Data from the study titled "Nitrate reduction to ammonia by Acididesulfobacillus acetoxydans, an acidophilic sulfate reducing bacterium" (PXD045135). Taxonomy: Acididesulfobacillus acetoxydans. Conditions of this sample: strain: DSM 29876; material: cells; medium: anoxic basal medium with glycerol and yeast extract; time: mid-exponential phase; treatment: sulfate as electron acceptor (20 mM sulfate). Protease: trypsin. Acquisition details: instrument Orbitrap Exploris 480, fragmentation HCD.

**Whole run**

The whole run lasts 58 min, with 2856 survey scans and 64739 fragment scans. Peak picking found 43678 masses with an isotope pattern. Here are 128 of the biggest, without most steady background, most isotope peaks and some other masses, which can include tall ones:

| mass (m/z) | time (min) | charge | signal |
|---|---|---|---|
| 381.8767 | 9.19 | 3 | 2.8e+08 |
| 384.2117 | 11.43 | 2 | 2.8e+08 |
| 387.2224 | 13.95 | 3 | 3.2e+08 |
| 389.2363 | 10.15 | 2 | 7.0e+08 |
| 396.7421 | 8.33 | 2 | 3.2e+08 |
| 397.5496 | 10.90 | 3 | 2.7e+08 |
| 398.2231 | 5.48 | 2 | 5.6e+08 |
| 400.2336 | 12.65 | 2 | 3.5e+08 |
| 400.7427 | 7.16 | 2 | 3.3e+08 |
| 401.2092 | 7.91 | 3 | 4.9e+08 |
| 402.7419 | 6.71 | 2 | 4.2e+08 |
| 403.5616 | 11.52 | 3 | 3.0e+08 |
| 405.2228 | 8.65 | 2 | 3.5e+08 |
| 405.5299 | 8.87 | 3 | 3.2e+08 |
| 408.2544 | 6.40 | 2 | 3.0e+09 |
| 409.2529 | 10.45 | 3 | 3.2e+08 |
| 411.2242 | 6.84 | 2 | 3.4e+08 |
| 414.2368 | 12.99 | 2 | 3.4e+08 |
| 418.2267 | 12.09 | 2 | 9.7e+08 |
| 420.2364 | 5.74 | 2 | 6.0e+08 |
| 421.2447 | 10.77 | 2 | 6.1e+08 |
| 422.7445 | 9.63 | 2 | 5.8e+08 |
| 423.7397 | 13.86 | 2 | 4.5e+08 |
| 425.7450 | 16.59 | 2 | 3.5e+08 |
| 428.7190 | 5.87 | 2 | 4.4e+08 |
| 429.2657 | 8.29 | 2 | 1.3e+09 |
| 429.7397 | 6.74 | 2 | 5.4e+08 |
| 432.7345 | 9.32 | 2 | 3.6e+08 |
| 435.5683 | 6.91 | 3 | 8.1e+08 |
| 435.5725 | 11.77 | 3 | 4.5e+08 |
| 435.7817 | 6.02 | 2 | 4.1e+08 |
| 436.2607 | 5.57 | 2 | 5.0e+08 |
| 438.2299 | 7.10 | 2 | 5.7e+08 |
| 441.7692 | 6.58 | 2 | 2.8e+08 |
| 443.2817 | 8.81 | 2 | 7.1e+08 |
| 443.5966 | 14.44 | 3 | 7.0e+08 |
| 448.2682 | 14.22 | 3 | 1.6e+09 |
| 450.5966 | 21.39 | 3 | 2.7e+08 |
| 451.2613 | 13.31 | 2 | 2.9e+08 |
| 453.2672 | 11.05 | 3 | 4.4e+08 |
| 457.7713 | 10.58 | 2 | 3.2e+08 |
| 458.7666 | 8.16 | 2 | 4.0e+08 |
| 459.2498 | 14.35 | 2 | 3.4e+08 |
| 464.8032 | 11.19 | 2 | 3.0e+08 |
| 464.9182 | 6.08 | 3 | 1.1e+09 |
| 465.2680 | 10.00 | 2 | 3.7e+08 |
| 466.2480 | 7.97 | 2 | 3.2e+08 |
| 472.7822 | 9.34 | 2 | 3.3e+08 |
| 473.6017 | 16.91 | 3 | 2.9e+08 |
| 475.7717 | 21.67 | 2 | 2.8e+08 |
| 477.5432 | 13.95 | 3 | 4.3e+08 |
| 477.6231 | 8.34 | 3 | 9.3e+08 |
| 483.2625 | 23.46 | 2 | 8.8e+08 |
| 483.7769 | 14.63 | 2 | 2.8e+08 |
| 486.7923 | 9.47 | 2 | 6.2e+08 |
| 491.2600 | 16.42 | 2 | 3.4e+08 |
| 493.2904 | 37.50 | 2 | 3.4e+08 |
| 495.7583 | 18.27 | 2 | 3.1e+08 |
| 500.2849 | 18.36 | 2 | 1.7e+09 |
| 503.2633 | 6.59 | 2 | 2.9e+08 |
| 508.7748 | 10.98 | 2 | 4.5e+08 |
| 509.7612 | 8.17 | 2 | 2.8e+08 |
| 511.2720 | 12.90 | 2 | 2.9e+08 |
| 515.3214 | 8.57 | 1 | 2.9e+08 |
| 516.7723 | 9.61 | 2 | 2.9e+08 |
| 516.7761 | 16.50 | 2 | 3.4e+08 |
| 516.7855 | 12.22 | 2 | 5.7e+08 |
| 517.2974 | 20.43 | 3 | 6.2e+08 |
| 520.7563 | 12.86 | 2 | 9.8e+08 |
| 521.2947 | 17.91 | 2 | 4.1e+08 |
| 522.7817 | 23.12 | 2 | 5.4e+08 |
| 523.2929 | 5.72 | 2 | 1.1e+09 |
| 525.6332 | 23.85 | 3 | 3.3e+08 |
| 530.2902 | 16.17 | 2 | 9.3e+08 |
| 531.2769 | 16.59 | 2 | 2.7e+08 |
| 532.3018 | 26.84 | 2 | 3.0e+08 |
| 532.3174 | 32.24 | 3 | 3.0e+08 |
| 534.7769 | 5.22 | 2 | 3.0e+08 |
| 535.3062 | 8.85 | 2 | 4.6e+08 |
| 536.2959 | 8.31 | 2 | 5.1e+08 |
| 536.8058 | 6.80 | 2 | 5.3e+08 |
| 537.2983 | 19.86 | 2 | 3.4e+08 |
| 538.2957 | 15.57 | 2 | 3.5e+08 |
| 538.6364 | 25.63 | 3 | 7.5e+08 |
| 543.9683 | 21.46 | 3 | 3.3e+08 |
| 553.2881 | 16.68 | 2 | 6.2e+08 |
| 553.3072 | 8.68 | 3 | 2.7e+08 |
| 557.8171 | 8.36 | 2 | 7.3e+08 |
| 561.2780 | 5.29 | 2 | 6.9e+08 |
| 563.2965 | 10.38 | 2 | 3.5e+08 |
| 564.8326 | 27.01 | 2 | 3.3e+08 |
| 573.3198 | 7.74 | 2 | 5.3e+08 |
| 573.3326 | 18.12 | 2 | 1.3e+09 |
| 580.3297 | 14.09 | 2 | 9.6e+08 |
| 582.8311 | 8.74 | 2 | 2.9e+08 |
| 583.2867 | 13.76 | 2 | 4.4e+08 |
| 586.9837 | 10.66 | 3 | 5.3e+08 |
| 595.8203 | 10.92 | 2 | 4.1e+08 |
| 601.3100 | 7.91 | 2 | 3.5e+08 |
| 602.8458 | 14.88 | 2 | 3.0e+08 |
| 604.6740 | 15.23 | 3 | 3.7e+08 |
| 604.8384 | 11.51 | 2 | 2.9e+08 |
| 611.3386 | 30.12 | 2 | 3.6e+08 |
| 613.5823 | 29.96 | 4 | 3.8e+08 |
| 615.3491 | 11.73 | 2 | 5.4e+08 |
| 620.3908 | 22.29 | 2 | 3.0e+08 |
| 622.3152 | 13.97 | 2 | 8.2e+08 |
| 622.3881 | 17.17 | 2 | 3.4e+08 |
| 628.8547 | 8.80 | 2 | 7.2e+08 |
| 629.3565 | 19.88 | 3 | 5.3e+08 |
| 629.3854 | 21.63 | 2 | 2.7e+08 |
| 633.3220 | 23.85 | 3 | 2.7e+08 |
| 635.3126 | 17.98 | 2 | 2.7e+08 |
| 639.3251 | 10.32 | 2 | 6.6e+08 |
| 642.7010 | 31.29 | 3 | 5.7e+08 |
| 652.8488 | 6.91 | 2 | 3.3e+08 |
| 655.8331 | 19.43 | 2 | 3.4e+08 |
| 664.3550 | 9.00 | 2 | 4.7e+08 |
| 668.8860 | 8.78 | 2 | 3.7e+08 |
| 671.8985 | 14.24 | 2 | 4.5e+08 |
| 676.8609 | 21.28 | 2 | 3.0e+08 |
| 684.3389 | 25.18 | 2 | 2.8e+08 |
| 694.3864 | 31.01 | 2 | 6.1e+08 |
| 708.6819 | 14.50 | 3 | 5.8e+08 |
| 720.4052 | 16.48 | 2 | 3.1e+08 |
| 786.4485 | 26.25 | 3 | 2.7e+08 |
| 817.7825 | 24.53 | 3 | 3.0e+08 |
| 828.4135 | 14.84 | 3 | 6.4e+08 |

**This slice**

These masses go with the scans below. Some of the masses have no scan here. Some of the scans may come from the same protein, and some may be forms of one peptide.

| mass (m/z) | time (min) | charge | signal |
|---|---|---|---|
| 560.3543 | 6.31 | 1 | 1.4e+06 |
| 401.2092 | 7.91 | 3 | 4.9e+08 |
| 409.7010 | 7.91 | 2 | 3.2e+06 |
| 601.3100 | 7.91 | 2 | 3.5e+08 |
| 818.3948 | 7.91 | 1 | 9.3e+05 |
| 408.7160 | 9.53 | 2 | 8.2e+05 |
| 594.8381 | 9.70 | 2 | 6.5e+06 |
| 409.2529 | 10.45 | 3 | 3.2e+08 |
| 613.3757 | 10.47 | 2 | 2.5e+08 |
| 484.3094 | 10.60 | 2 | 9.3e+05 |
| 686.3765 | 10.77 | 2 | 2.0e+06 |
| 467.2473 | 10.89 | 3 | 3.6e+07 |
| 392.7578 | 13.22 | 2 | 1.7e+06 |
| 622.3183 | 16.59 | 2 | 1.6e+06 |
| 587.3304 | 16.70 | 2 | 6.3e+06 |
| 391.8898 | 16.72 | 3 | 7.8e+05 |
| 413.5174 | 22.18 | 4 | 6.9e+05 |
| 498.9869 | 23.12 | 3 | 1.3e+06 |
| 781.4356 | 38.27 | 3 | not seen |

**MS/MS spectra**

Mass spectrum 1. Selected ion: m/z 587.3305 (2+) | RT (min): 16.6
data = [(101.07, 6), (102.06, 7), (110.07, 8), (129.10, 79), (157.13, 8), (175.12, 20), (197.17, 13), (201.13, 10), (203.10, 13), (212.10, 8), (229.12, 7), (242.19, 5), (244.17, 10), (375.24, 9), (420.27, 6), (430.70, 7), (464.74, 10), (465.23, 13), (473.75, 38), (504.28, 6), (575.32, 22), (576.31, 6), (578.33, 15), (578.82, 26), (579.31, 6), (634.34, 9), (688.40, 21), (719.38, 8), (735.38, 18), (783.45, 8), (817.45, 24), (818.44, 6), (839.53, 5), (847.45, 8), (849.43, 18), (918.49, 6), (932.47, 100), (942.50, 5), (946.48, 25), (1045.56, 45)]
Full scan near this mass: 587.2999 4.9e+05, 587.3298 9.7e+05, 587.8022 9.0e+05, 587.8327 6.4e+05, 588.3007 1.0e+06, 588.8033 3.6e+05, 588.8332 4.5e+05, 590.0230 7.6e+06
Peaks accounted for:
175.12	y1 +R
375.24	y3 +SI
504.28	y4 +E
575.32	y5 +A
688.40	y6 +L
817.45	y7 +E
932.47	y8 +D
1045.56	y9 +I
242.19	b2 +KI
578.33	precursor-H2O(2+)
578.82	precursor-NH3(2+)
201.13	internal SI
102.06	imm. E
Likeliest peptide: KIDELAESIR (prob. 99%)
Protein: Probable cell division protein WhiA (whiA, A0A8S0W1P9)
Probable second peptide in the scan: IDPNTNTLMR, charge 2, m/z 587.80; its peaks: b2 229.12, y5 634.34, y6 735.38, y7 849.43, y8 946.48

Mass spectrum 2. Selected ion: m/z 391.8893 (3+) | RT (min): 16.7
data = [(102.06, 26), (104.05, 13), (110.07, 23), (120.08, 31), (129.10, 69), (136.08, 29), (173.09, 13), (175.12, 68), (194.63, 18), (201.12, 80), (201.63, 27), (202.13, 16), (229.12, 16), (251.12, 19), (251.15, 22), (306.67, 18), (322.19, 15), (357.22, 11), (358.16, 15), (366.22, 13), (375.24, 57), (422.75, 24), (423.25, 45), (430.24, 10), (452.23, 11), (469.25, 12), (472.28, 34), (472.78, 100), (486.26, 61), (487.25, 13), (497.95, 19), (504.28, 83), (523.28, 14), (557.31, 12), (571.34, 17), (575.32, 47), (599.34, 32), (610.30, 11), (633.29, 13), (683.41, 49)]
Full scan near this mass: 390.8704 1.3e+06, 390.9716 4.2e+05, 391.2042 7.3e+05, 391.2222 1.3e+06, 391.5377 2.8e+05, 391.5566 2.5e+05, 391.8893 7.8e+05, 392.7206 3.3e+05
Same neutral mass as scan 1, at another charge and at about the same time. Recurring here: that scan's y1, y3, y4 and y5.
Peaks accounted for:
175.12	y1 +R
375.24	y3 +SI
504.28	y4 +E
575.32	y5 +A
523.28	y9(2+)
357.22	b3 +KID
486.26	b4 +E
599.34	b5 +L
487.25	y4-NH3
557.31	y5-H2O
571.34	a5
358.16	internal IDE
102.06	imm. E
Likeliest peptide: KIDELAESIR (prob. 99%)
Protein: Probable cell division protein WhiA (whiA, A0A8S0W1P9)

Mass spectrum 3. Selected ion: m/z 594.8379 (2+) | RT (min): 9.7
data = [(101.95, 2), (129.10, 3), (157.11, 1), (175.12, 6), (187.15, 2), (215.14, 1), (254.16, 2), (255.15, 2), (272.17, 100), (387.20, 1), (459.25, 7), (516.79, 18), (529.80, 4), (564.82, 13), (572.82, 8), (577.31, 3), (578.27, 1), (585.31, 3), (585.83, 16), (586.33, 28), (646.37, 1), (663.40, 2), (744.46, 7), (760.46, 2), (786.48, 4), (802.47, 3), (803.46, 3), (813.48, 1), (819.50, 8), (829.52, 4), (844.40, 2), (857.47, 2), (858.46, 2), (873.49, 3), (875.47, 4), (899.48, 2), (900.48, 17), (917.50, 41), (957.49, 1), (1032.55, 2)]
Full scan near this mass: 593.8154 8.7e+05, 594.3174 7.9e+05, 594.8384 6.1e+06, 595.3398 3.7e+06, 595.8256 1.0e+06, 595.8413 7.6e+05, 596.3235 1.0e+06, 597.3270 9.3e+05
Peaks accounted for:
175.12	y1 +R
272.17	y2 +P
387.20	y3 +D
516.79	y9(2+)
646.37	b6
802.47	b7 +R
917.50	b8 +D
459.25	b8(2+)
157.11	y1-H2O
254.16	y2-H2O
255.15	y2-NH3
899.48	b8-H2O
900.48	b8-NH3
585.83	precursor-H2O(2+)
586.33	precursor-NH3(2+)
187.15	internal LT-CO
215.14	internal LT
Likeliest peptide: RAGFLTRDPR (prob. 99%)
Protein: Small ribosomal subunit protein uS9 (rpsI, A0A8S0W201)

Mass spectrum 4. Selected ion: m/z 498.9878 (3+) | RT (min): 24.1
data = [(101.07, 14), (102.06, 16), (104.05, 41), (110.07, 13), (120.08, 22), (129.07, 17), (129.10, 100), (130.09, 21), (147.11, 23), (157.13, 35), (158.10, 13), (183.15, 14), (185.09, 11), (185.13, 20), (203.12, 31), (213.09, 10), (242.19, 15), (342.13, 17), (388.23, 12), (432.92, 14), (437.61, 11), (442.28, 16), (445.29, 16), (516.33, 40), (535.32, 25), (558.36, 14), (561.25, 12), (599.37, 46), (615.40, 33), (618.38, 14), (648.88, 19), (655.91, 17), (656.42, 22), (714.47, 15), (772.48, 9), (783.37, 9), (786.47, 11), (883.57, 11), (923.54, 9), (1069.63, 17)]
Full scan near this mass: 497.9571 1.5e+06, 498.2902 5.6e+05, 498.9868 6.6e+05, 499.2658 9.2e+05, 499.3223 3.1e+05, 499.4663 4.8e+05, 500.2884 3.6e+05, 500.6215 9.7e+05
Peaks accounted for:
147.11	y1 +K
883.57	y8
442.28	y8(2+)
1069.63	y10 +AD
535.32	y10(2+)
599.37	y11(2+) +K
655.91	y12(2+) +L
437.61	y12(3+)
185.13	b2 +AL
618.38	b12(2+)
129.10	y1-H2O
130.09	y1-NH3
242.19	y2-H2O
157.13	a2
656.42	y12(2+)+i
Likeliest peptide: ALLKADVSLRPALK (prob. 90%)
Protein: Small ribosomal subunit protein uS9 (rpsI, A0A8S0W201)

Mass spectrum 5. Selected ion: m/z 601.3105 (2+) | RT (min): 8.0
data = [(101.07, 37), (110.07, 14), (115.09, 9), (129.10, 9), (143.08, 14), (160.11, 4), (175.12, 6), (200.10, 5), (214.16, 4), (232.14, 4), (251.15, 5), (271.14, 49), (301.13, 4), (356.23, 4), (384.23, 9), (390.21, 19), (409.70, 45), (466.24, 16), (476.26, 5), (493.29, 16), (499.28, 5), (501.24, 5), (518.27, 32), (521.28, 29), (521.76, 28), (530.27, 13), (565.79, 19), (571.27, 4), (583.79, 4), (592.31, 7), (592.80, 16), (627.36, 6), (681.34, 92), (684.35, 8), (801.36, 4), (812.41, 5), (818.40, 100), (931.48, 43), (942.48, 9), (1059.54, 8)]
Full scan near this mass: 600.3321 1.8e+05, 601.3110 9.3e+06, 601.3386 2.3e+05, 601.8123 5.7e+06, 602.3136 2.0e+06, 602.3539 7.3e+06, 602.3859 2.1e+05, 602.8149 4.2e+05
Peaks accounted for:
175.12	y1 +R
232.14	y2 +G
390.21	y4 +GT
518.27	y5 +Q
681.34	y6 +Y
818.40	y7 +H
409.70	y7(2+)
931.48	y8 +L
466.24	y8(2+)
1059.54	y9 +Q
530.27	y9(2+)
565.79	y10(2+) +A
143.08	b2 +AA
271.14	b3 +Q
384.23	b4 +L
684.35	b6 +HY
812.41	b7 +Q
501.24	y5-NH3
801.36	y7-NH3
521.76	y9-NH3(2+)
115.09	a2
356.23	a4
592.31	precursor-H2O(2+)
592.80	precursor-NH3(2+)
200.10	internal AQ
251.15	internal LH
301.13	internal HY
101.07	imm. Q
110.07	imm. H
Likeliest peptide: AAQLHYQGTGR (prob. 99%)
Protein: Small ribosomal subunit protein uS9 (rpsI, A0A8S0W201)

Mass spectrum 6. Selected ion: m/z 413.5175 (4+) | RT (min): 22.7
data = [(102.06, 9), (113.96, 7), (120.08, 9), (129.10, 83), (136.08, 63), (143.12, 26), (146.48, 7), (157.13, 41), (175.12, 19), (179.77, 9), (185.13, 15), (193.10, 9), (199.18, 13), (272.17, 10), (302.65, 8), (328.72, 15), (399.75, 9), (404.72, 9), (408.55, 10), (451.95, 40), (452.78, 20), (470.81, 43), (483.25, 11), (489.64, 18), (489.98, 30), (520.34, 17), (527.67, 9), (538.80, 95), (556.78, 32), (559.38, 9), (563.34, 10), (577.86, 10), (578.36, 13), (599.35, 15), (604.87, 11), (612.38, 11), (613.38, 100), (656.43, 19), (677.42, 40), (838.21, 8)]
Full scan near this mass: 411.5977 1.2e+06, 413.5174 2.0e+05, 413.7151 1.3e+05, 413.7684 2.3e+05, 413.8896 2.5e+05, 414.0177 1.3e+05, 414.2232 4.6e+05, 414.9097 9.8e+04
Relative to scan 4, the neutral mass is about 156.10 Da heavier. The peaks in common include scan 4's b2. Moved by the same mass, divided by the ion's charge: that scan's y8(2+) to 520.34 (y9(2+) here), y10(2+) to 613.38 (y11(2+) here), y11(2+) to 677.42 (y12(2+) here), y12(3+) to 489.64 (y13(3+) here).
Peaks accounted for:
175.12	y1 +R
470.81	y8(2+)
520.34	y9(2+) +V
577.86	y10(2+) +D
613.38	y11(2+) +A
677.42	y12(2+) +K
451.95	y12(3+)
489.64	y13(3+) +L
185.13	b2 +AL
612.38	b6
399.75	b8(2+) +VS
604.87	y11-NH3(2+)
157.13	a2
489.98	y13(3+)+i
578.36	y10(2+)+i
Likeliest peptide: ALLKADVSLRPALKR (prob. 99%)
Protein: Small ribosomal subunit protein uS9 (rpsI, A0A8S0W201)

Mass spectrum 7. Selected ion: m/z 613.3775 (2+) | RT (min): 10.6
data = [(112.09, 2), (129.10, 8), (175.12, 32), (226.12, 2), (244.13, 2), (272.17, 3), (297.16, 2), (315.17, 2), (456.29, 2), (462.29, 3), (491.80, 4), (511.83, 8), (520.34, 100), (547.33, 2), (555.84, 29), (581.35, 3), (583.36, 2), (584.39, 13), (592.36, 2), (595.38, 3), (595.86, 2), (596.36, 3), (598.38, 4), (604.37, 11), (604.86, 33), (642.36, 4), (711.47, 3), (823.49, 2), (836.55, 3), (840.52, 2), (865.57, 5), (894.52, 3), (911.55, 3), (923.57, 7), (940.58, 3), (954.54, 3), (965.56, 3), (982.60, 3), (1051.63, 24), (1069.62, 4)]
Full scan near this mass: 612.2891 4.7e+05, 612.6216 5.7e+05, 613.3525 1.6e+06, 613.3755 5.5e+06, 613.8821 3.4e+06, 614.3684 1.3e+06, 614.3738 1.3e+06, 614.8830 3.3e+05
Peaks accounted for:
175.12	y1 +R
584.39	y5
520.34	y9(2+)
642.36	b6
1051.63	b10
836.55	y7-NH3
462.29	y8-NH3(2+)
511.83	y9-NH3(2+)
604.37	precursor-H2O(2+)
604.86	precursor-NH3(2+)
112.09	imm. R-NH3
Likeliest peptide: ADVSLRPALKR (prob. 90%)
Protein: Small ribosomal subunit protein uS9 (rpsI, A0A8S0W201)

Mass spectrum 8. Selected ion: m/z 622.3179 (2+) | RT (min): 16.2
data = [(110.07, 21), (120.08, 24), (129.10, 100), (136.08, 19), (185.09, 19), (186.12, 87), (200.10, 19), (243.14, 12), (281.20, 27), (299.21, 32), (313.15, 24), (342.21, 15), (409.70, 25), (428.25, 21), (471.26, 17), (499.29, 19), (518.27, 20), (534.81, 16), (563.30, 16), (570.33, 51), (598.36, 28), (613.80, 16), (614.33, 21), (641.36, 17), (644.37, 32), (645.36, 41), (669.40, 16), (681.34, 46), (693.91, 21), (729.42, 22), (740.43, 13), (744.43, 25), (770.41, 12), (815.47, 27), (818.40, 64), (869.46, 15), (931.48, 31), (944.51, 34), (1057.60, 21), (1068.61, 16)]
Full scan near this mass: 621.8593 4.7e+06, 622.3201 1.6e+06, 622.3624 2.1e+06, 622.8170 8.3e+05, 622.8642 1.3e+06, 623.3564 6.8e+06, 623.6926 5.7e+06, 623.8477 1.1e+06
Against scan 5, this peptide measures about 42.01 Da heavier. Shared peaks include that scan's y5, y6, y7, y7(2+) and y8. Moved by the same mass: scan 5's b2 to 185.09, b3 to 313.15.
Peaks accounted for:
518.27	y5
681.34	y6 +Y
818.40	y7 +H
409.70	y7(2+)
931.48	y8 +L
185.09	b2 +[Acetyl]-AA
313.15	b3 +Q
563.30	b5 +LH
613.80	precursor-NH3(2+)
110.07	imm. H
136.08	imm. Y
Likeliest peptide: [Acetyl]-AAQLHYQGTGR (prob. 99%)
Protein: Small ribosomal subunit protein uS9 (rpsI, A0A8S0W201)
Probable second peptide in the scan: GKIEAVGGKVEVG, charge 2, m/z 621.86; its peaks: b2 186.12, b3 299.21, b4 428.25, b5 499.29, b6 598.36, y7 645.36, y8 744.43, y9 815.47, y10 944.51, y11 1057.60, b11 1068.61

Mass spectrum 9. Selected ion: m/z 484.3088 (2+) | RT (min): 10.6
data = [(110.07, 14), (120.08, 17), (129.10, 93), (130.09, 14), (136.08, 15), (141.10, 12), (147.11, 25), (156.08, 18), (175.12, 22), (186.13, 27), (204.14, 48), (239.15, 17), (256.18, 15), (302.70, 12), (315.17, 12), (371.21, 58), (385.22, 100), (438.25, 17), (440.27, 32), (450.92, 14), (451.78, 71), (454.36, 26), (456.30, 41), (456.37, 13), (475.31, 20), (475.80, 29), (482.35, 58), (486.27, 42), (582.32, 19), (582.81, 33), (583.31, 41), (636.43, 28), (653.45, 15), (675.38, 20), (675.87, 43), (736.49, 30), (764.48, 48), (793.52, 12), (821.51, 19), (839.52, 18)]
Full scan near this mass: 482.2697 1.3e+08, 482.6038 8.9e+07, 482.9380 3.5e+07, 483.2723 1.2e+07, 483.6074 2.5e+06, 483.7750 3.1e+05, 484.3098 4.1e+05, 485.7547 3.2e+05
Peaks accounted for:
147.11	y1 +K
204.14	y2 +G
486.27	y5 +PGQ
256.18	b2 +VR
482.35	b4 +LL
764.48	b7 +PGQ
821.51	b8 +G
129.10	y1-H2O
130.09	y1-NH3
186.13	y2-H2O
315.17	y3-NH3
371.21	y4-H2O
239.15	b2-NH3
736.49	a7
793.52	a8
475.31	precursor-H2O(2+)
475.80	precursor-NH3(2+)
Likeliest peptide: VRLLPGQGK (prob. 99%)
Protein: Small ribosomal subunit protein uS9 (rpsI, A0A8S0W201)

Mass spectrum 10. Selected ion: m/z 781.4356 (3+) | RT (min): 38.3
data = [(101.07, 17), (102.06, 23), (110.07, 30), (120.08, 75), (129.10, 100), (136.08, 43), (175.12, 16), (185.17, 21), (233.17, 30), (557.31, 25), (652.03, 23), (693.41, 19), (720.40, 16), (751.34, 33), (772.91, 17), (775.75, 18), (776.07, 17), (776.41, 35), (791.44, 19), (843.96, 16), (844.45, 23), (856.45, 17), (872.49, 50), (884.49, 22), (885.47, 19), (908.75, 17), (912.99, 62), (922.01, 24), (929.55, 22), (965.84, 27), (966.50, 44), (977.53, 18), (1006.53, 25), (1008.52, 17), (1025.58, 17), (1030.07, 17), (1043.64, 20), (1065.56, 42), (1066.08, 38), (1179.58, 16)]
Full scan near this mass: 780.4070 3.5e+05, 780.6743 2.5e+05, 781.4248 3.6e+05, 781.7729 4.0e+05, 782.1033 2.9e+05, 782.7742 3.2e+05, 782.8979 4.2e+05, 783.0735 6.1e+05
Peaks accounted for:
175.12	y1 +R
843.96	y15(2+)
872.49	y16(2+) +G
922.01	y17(2+) +V
1030.07	y19(2+) +DT
1065.56	y20(2+) +A
912.99	y17-H2O(2+)
185.17	a2
775.75	precursor-NH3(3+)
101.07	imm. Q
102.06	imm. E
120.08	imm. F
Likeliest peptide: LVADTVGFTSLPEALRQVAQAR (prob. 90%)
Protein: Probable cell division protein WhiA (whiA, A0A8S0W1P9)

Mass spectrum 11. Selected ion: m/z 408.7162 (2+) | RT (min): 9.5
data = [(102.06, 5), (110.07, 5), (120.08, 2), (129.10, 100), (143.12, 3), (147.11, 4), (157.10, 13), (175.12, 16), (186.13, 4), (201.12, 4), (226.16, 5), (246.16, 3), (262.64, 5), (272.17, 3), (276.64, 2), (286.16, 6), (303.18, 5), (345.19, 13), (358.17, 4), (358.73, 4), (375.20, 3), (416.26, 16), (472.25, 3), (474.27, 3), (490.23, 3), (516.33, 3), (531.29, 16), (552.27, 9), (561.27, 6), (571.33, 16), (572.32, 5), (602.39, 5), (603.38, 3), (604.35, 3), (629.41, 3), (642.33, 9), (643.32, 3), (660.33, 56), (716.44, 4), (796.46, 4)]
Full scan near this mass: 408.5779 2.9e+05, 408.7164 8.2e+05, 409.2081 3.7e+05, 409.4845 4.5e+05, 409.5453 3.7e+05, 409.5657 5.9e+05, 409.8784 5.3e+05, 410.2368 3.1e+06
Peaks accounted for:
175.12	y1 +R
303.18	y2 +Q
416.26	y3 +L
531.29	y4 +D
660.33	y5 +E
157.10	b2 +GV
642.33	y5-H2O
129.10	a2
102.06	imm. E
Likeliest peptide: GVEDLQR (prob. 99%)
Protein: Probable cell division protein WhiA (whiA, A0A8S0W1P9)

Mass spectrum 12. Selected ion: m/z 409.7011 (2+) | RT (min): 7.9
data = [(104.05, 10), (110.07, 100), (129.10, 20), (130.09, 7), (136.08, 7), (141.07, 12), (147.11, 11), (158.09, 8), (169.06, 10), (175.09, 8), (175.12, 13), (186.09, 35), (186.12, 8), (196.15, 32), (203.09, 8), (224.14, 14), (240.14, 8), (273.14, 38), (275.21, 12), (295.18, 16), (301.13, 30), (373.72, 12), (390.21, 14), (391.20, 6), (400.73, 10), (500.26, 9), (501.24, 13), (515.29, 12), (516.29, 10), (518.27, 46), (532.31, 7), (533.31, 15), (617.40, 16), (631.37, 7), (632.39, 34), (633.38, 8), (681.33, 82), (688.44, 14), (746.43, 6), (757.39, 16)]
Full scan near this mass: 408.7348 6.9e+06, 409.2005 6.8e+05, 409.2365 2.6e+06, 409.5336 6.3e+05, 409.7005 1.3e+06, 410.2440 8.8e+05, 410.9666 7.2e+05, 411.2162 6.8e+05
Against scan 5, the neutral mass is about 383.22 Da lighter. The two peak together, so the shorter may have broken off the longer in the ion source. The peaks in common include that scan's y1, y4, y5 and y6. Shifted by that mass: scan 5's b6 to 301.13 (b2 here).
Peaks accounted for:
175.12	y1 +R
390.21	y4 +GTG
518.27	y5 +Q
681.33	y6 +Y
301.13	b2 +HY
158.09	y1-NH3
500.26	y5-H2O
501.24	y5-NH3
273.14	a2
186.09	internal QG
110.07	imm. H
136.08	imm. Y
Likeliest peptide: HYQGTGR (prob. 98%)
Protein: Small ribosomal subunit protein uS9 (rpsI, A0A8S0W201)

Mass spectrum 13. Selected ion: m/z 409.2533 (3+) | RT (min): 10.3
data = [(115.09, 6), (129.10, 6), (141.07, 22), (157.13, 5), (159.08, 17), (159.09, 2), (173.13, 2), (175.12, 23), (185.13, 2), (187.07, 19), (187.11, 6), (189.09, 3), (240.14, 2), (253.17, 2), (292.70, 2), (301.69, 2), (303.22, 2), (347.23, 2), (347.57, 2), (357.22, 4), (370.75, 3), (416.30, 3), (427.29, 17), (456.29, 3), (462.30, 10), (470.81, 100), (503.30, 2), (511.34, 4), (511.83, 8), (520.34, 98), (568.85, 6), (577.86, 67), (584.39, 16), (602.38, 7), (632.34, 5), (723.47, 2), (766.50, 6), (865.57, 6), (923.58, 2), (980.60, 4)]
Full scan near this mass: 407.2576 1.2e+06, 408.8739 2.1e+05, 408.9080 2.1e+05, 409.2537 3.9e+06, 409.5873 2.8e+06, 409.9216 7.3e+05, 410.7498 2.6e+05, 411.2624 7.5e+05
The same neutral mass as scan 7, in a different charge state and at about the same time. Recurring here: that scan's y1, y5 and y9(2+).
Peaks accounted for:
175.12	y1 +R
303.22	y2 +K
416.30	y3 +L
584.39	y5 +PA
292.70	y5(2+)
370.75	y6(2+) +R
427.29	y7(2+) +L
470.81	y8(2+) +S
520.34	y9(2+) +V
347.23	y9(3+)
577.86	y10(2+) +D
187.07	b2 +AD
723.47	y6-NH3
923.58	y8-NH3
462.30	y8-NH3(2+)
511.34	y9-H2O(2+)
511.83	y9-NH3(2+)
568.85	y10-H2O(2+)
159.08	a2
157.13	internal AL-CO
185.13	internal AL
187.11	internal VS
357.22	internal SLR
456.29	internal VSLR
347.57	y9(3+)+i
Likeliest peptide: ADVSLRPALKR (prob. 99%)
Protein: Small ribosomal subunit protein uS9 (rpsI, A0A8S0W201)

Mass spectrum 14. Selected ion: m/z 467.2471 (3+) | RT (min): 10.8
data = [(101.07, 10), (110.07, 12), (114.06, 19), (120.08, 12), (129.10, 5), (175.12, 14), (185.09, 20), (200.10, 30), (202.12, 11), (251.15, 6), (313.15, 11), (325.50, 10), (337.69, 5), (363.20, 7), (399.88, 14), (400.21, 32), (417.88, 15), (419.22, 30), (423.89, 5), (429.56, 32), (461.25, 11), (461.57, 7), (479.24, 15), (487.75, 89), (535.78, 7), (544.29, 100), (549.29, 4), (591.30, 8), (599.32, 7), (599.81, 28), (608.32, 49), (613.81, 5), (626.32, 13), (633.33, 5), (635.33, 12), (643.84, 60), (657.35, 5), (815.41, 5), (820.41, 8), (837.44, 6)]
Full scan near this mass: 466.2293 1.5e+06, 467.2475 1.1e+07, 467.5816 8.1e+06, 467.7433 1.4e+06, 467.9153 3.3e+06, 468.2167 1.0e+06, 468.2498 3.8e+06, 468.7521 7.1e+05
Against scan 8, this peptide measures about 156.10 Da heavier. Recurring here: that scan's b2 and b3. Moved by the same mass, divided by the ion's charge: that scan's y6 to 837.44 (y7 here), y7(2+) to 487.75 (y8(2+) here).
Peaks accounted for:
175.12	y1 +R
337.69	y6(2+)
837.44	y7 +Y
419.22	y7(2+)
487.75	y8(2+) +H
544.29	y9(2+) +L
363.20	y9(3+)
608.32	y10(2+) +Q
643.84	y11(2+) +A
429.56	y11(3+)
114.06	b1 +[Acetyl]-A
185.09	b2 +A
313.15	b3 +Q
657.35	y6-NH3
820.41	y7-NH3
479.24	y8-NH3(2+)
535.78	y9-NH3(2+)
599.32	y10-H2O(2+)
599.81	y10-NH3(2+)
635.33	y11-NH3(2+)
461.25	precursor-H2O(3+)
461.57	precursor-NH3(3+)
200.10	internal AQ
251.15	internal LH
101.07	imm. Q
110.07	imm. H
Likeliest peptide: [Acetyl]-AAQLHYQGTGRR (prob. 99%)
Protein: Small ribosomal subunit protein uS9 (rpsI, A0A8S0W201)

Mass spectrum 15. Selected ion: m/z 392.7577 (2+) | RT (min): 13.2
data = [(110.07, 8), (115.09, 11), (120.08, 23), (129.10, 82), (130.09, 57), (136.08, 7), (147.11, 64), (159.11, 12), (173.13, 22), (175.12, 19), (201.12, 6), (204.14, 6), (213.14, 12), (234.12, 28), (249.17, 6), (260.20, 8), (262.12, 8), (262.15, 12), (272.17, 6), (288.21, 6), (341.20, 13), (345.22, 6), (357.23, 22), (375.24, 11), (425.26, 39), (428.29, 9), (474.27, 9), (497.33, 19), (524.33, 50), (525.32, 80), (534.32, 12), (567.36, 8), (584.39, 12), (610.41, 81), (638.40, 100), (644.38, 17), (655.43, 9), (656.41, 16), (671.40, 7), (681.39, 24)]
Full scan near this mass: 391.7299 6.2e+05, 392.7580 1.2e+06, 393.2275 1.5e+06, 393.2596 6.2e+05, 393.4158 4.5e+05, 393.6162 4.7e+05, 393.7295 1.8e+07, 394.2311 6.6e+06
Peaks accounted for:
147.11	y1 +K
260.20	y2 +L
428.29	y4 +PA
584.39	y5 +R
201.12	b2 +SL
357.23	b3 +R
525.32	b5 +PA
638.40	b6 +L
129.10	y1-H2O
130.09	y1-NH3
567.36	y5-NH3
173.13	a2
610.41	a6
Likeliest peptide: SLRPALK (prob. 90%)
Protein: Small ribosomal subunit protein uS9 (rpsI, A0A8S0W201)

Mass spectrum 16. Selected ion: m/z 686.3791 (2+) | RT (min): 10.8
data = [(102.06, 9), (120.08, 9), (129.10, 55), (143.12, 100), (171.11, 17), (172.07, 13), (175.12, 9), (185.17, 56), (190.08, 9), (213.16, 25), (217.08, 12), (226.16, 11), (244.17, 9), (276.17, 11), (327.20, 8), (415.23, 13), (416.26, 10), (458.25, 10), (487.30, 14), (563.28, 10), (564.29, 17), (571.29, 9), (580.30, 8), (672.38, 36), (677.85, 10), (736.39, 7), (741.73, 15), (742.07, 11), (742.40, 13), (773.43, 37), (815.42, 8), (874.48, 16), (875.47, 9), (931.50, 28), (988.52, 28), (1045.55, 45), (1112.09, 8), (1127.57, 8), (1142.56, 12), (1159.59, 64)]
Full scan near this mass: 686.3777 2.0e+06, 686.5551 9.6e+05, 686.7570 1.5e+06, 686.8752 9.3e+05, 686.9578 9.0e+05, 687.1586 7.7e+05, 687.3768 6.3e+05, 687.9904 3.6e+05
Peaks accounted for:
175.12	y1 +R
416.26	y4 +GAL
487.30	y5 +A
672.38	y7 +GQ
773.43	y8 +T
874.48	y9 +T
931.50	y10 +G
988.52	y11 +G
1045.55	y12 +G
1159.59	y13 +N
580.30	y13(2+)
213.16	b2 +LV
327.20	b3 +N
1142.56	y13-NH3
571.29	y13-H2O(2+)
185.17	a2
677.85	precursor-NH3(2+)
172.07	internal NG
Likeliest peptide: LVNGGGTTGQAGALR (prob. 99%)
Protein: Small ribosomal subunit protein uS9 (rpsI, A0A8S0W201)

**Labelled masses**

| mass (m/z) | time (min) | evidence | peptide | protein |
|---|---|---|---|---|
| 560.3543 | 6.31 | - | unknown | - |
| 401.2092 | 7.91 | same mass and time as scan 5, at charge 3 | AAQLHYQGTGR | rpsI |
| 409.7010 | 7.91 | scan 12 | HYQGTGR | rpsI |
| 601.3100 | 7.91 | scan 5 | AAQLHYQGTGR | rpsI |
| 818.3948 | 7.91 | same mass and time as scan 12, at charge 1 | HYQGTGR | rpsI |
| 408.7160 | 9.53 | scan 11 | GVEDLQR | whiA |
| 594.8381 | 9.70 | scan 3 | RAGFLTRDPR | rpsI |
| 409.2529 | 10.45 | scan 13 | ADVSLRPALKR | rpsI |
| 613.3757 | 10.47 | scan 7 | ADVSLRPALKR | rpsI |
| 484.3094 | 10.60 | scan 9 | VRLLPGQGK | rpsI |
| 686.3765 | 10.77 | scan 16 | LVNGGGTTGQAGALR | rpsI |
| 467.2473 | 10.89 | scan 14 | [Acetyl]-AAQLHYQGTGRR | rpsI |
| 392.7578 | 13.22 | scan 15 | SLRPALK | rpsI |
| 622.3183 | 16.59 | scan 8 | [Acetyl]-AAQLHYQGTGR | rpsI |
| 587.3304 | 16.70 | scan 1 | KIDELAESIR | whiA |
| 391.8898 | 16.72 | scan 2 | KIDELAESIR | whiA |
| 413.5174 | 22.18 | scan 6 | ALLKADVSLRPALKR | rpsI |
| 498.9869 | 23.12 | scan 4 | ALLKADVSLRPALK | rpsI |
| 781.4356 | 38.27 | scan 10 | LVADTVGFTSLPEALRQVAQAR | whiA |

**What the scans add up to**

- Scans 1, 2, 10 and 11: 3 peptides of Probable cell division protein WhiA (whiA, A0A8S0W1P9). These scans cover residues 95-101, 248-269 and 299-308 of its 326 residues.
- Scans 3, 4, 5, 6, 7, 8, 9, 12, 13, 14, 15 and 16: 10 peptides of Small ribosomal subunit protein uS9 (rpsI, A0A8S0W201). These scans cover residues 2-13, 20-28, 67-81 and 87-110 of its 131 residues.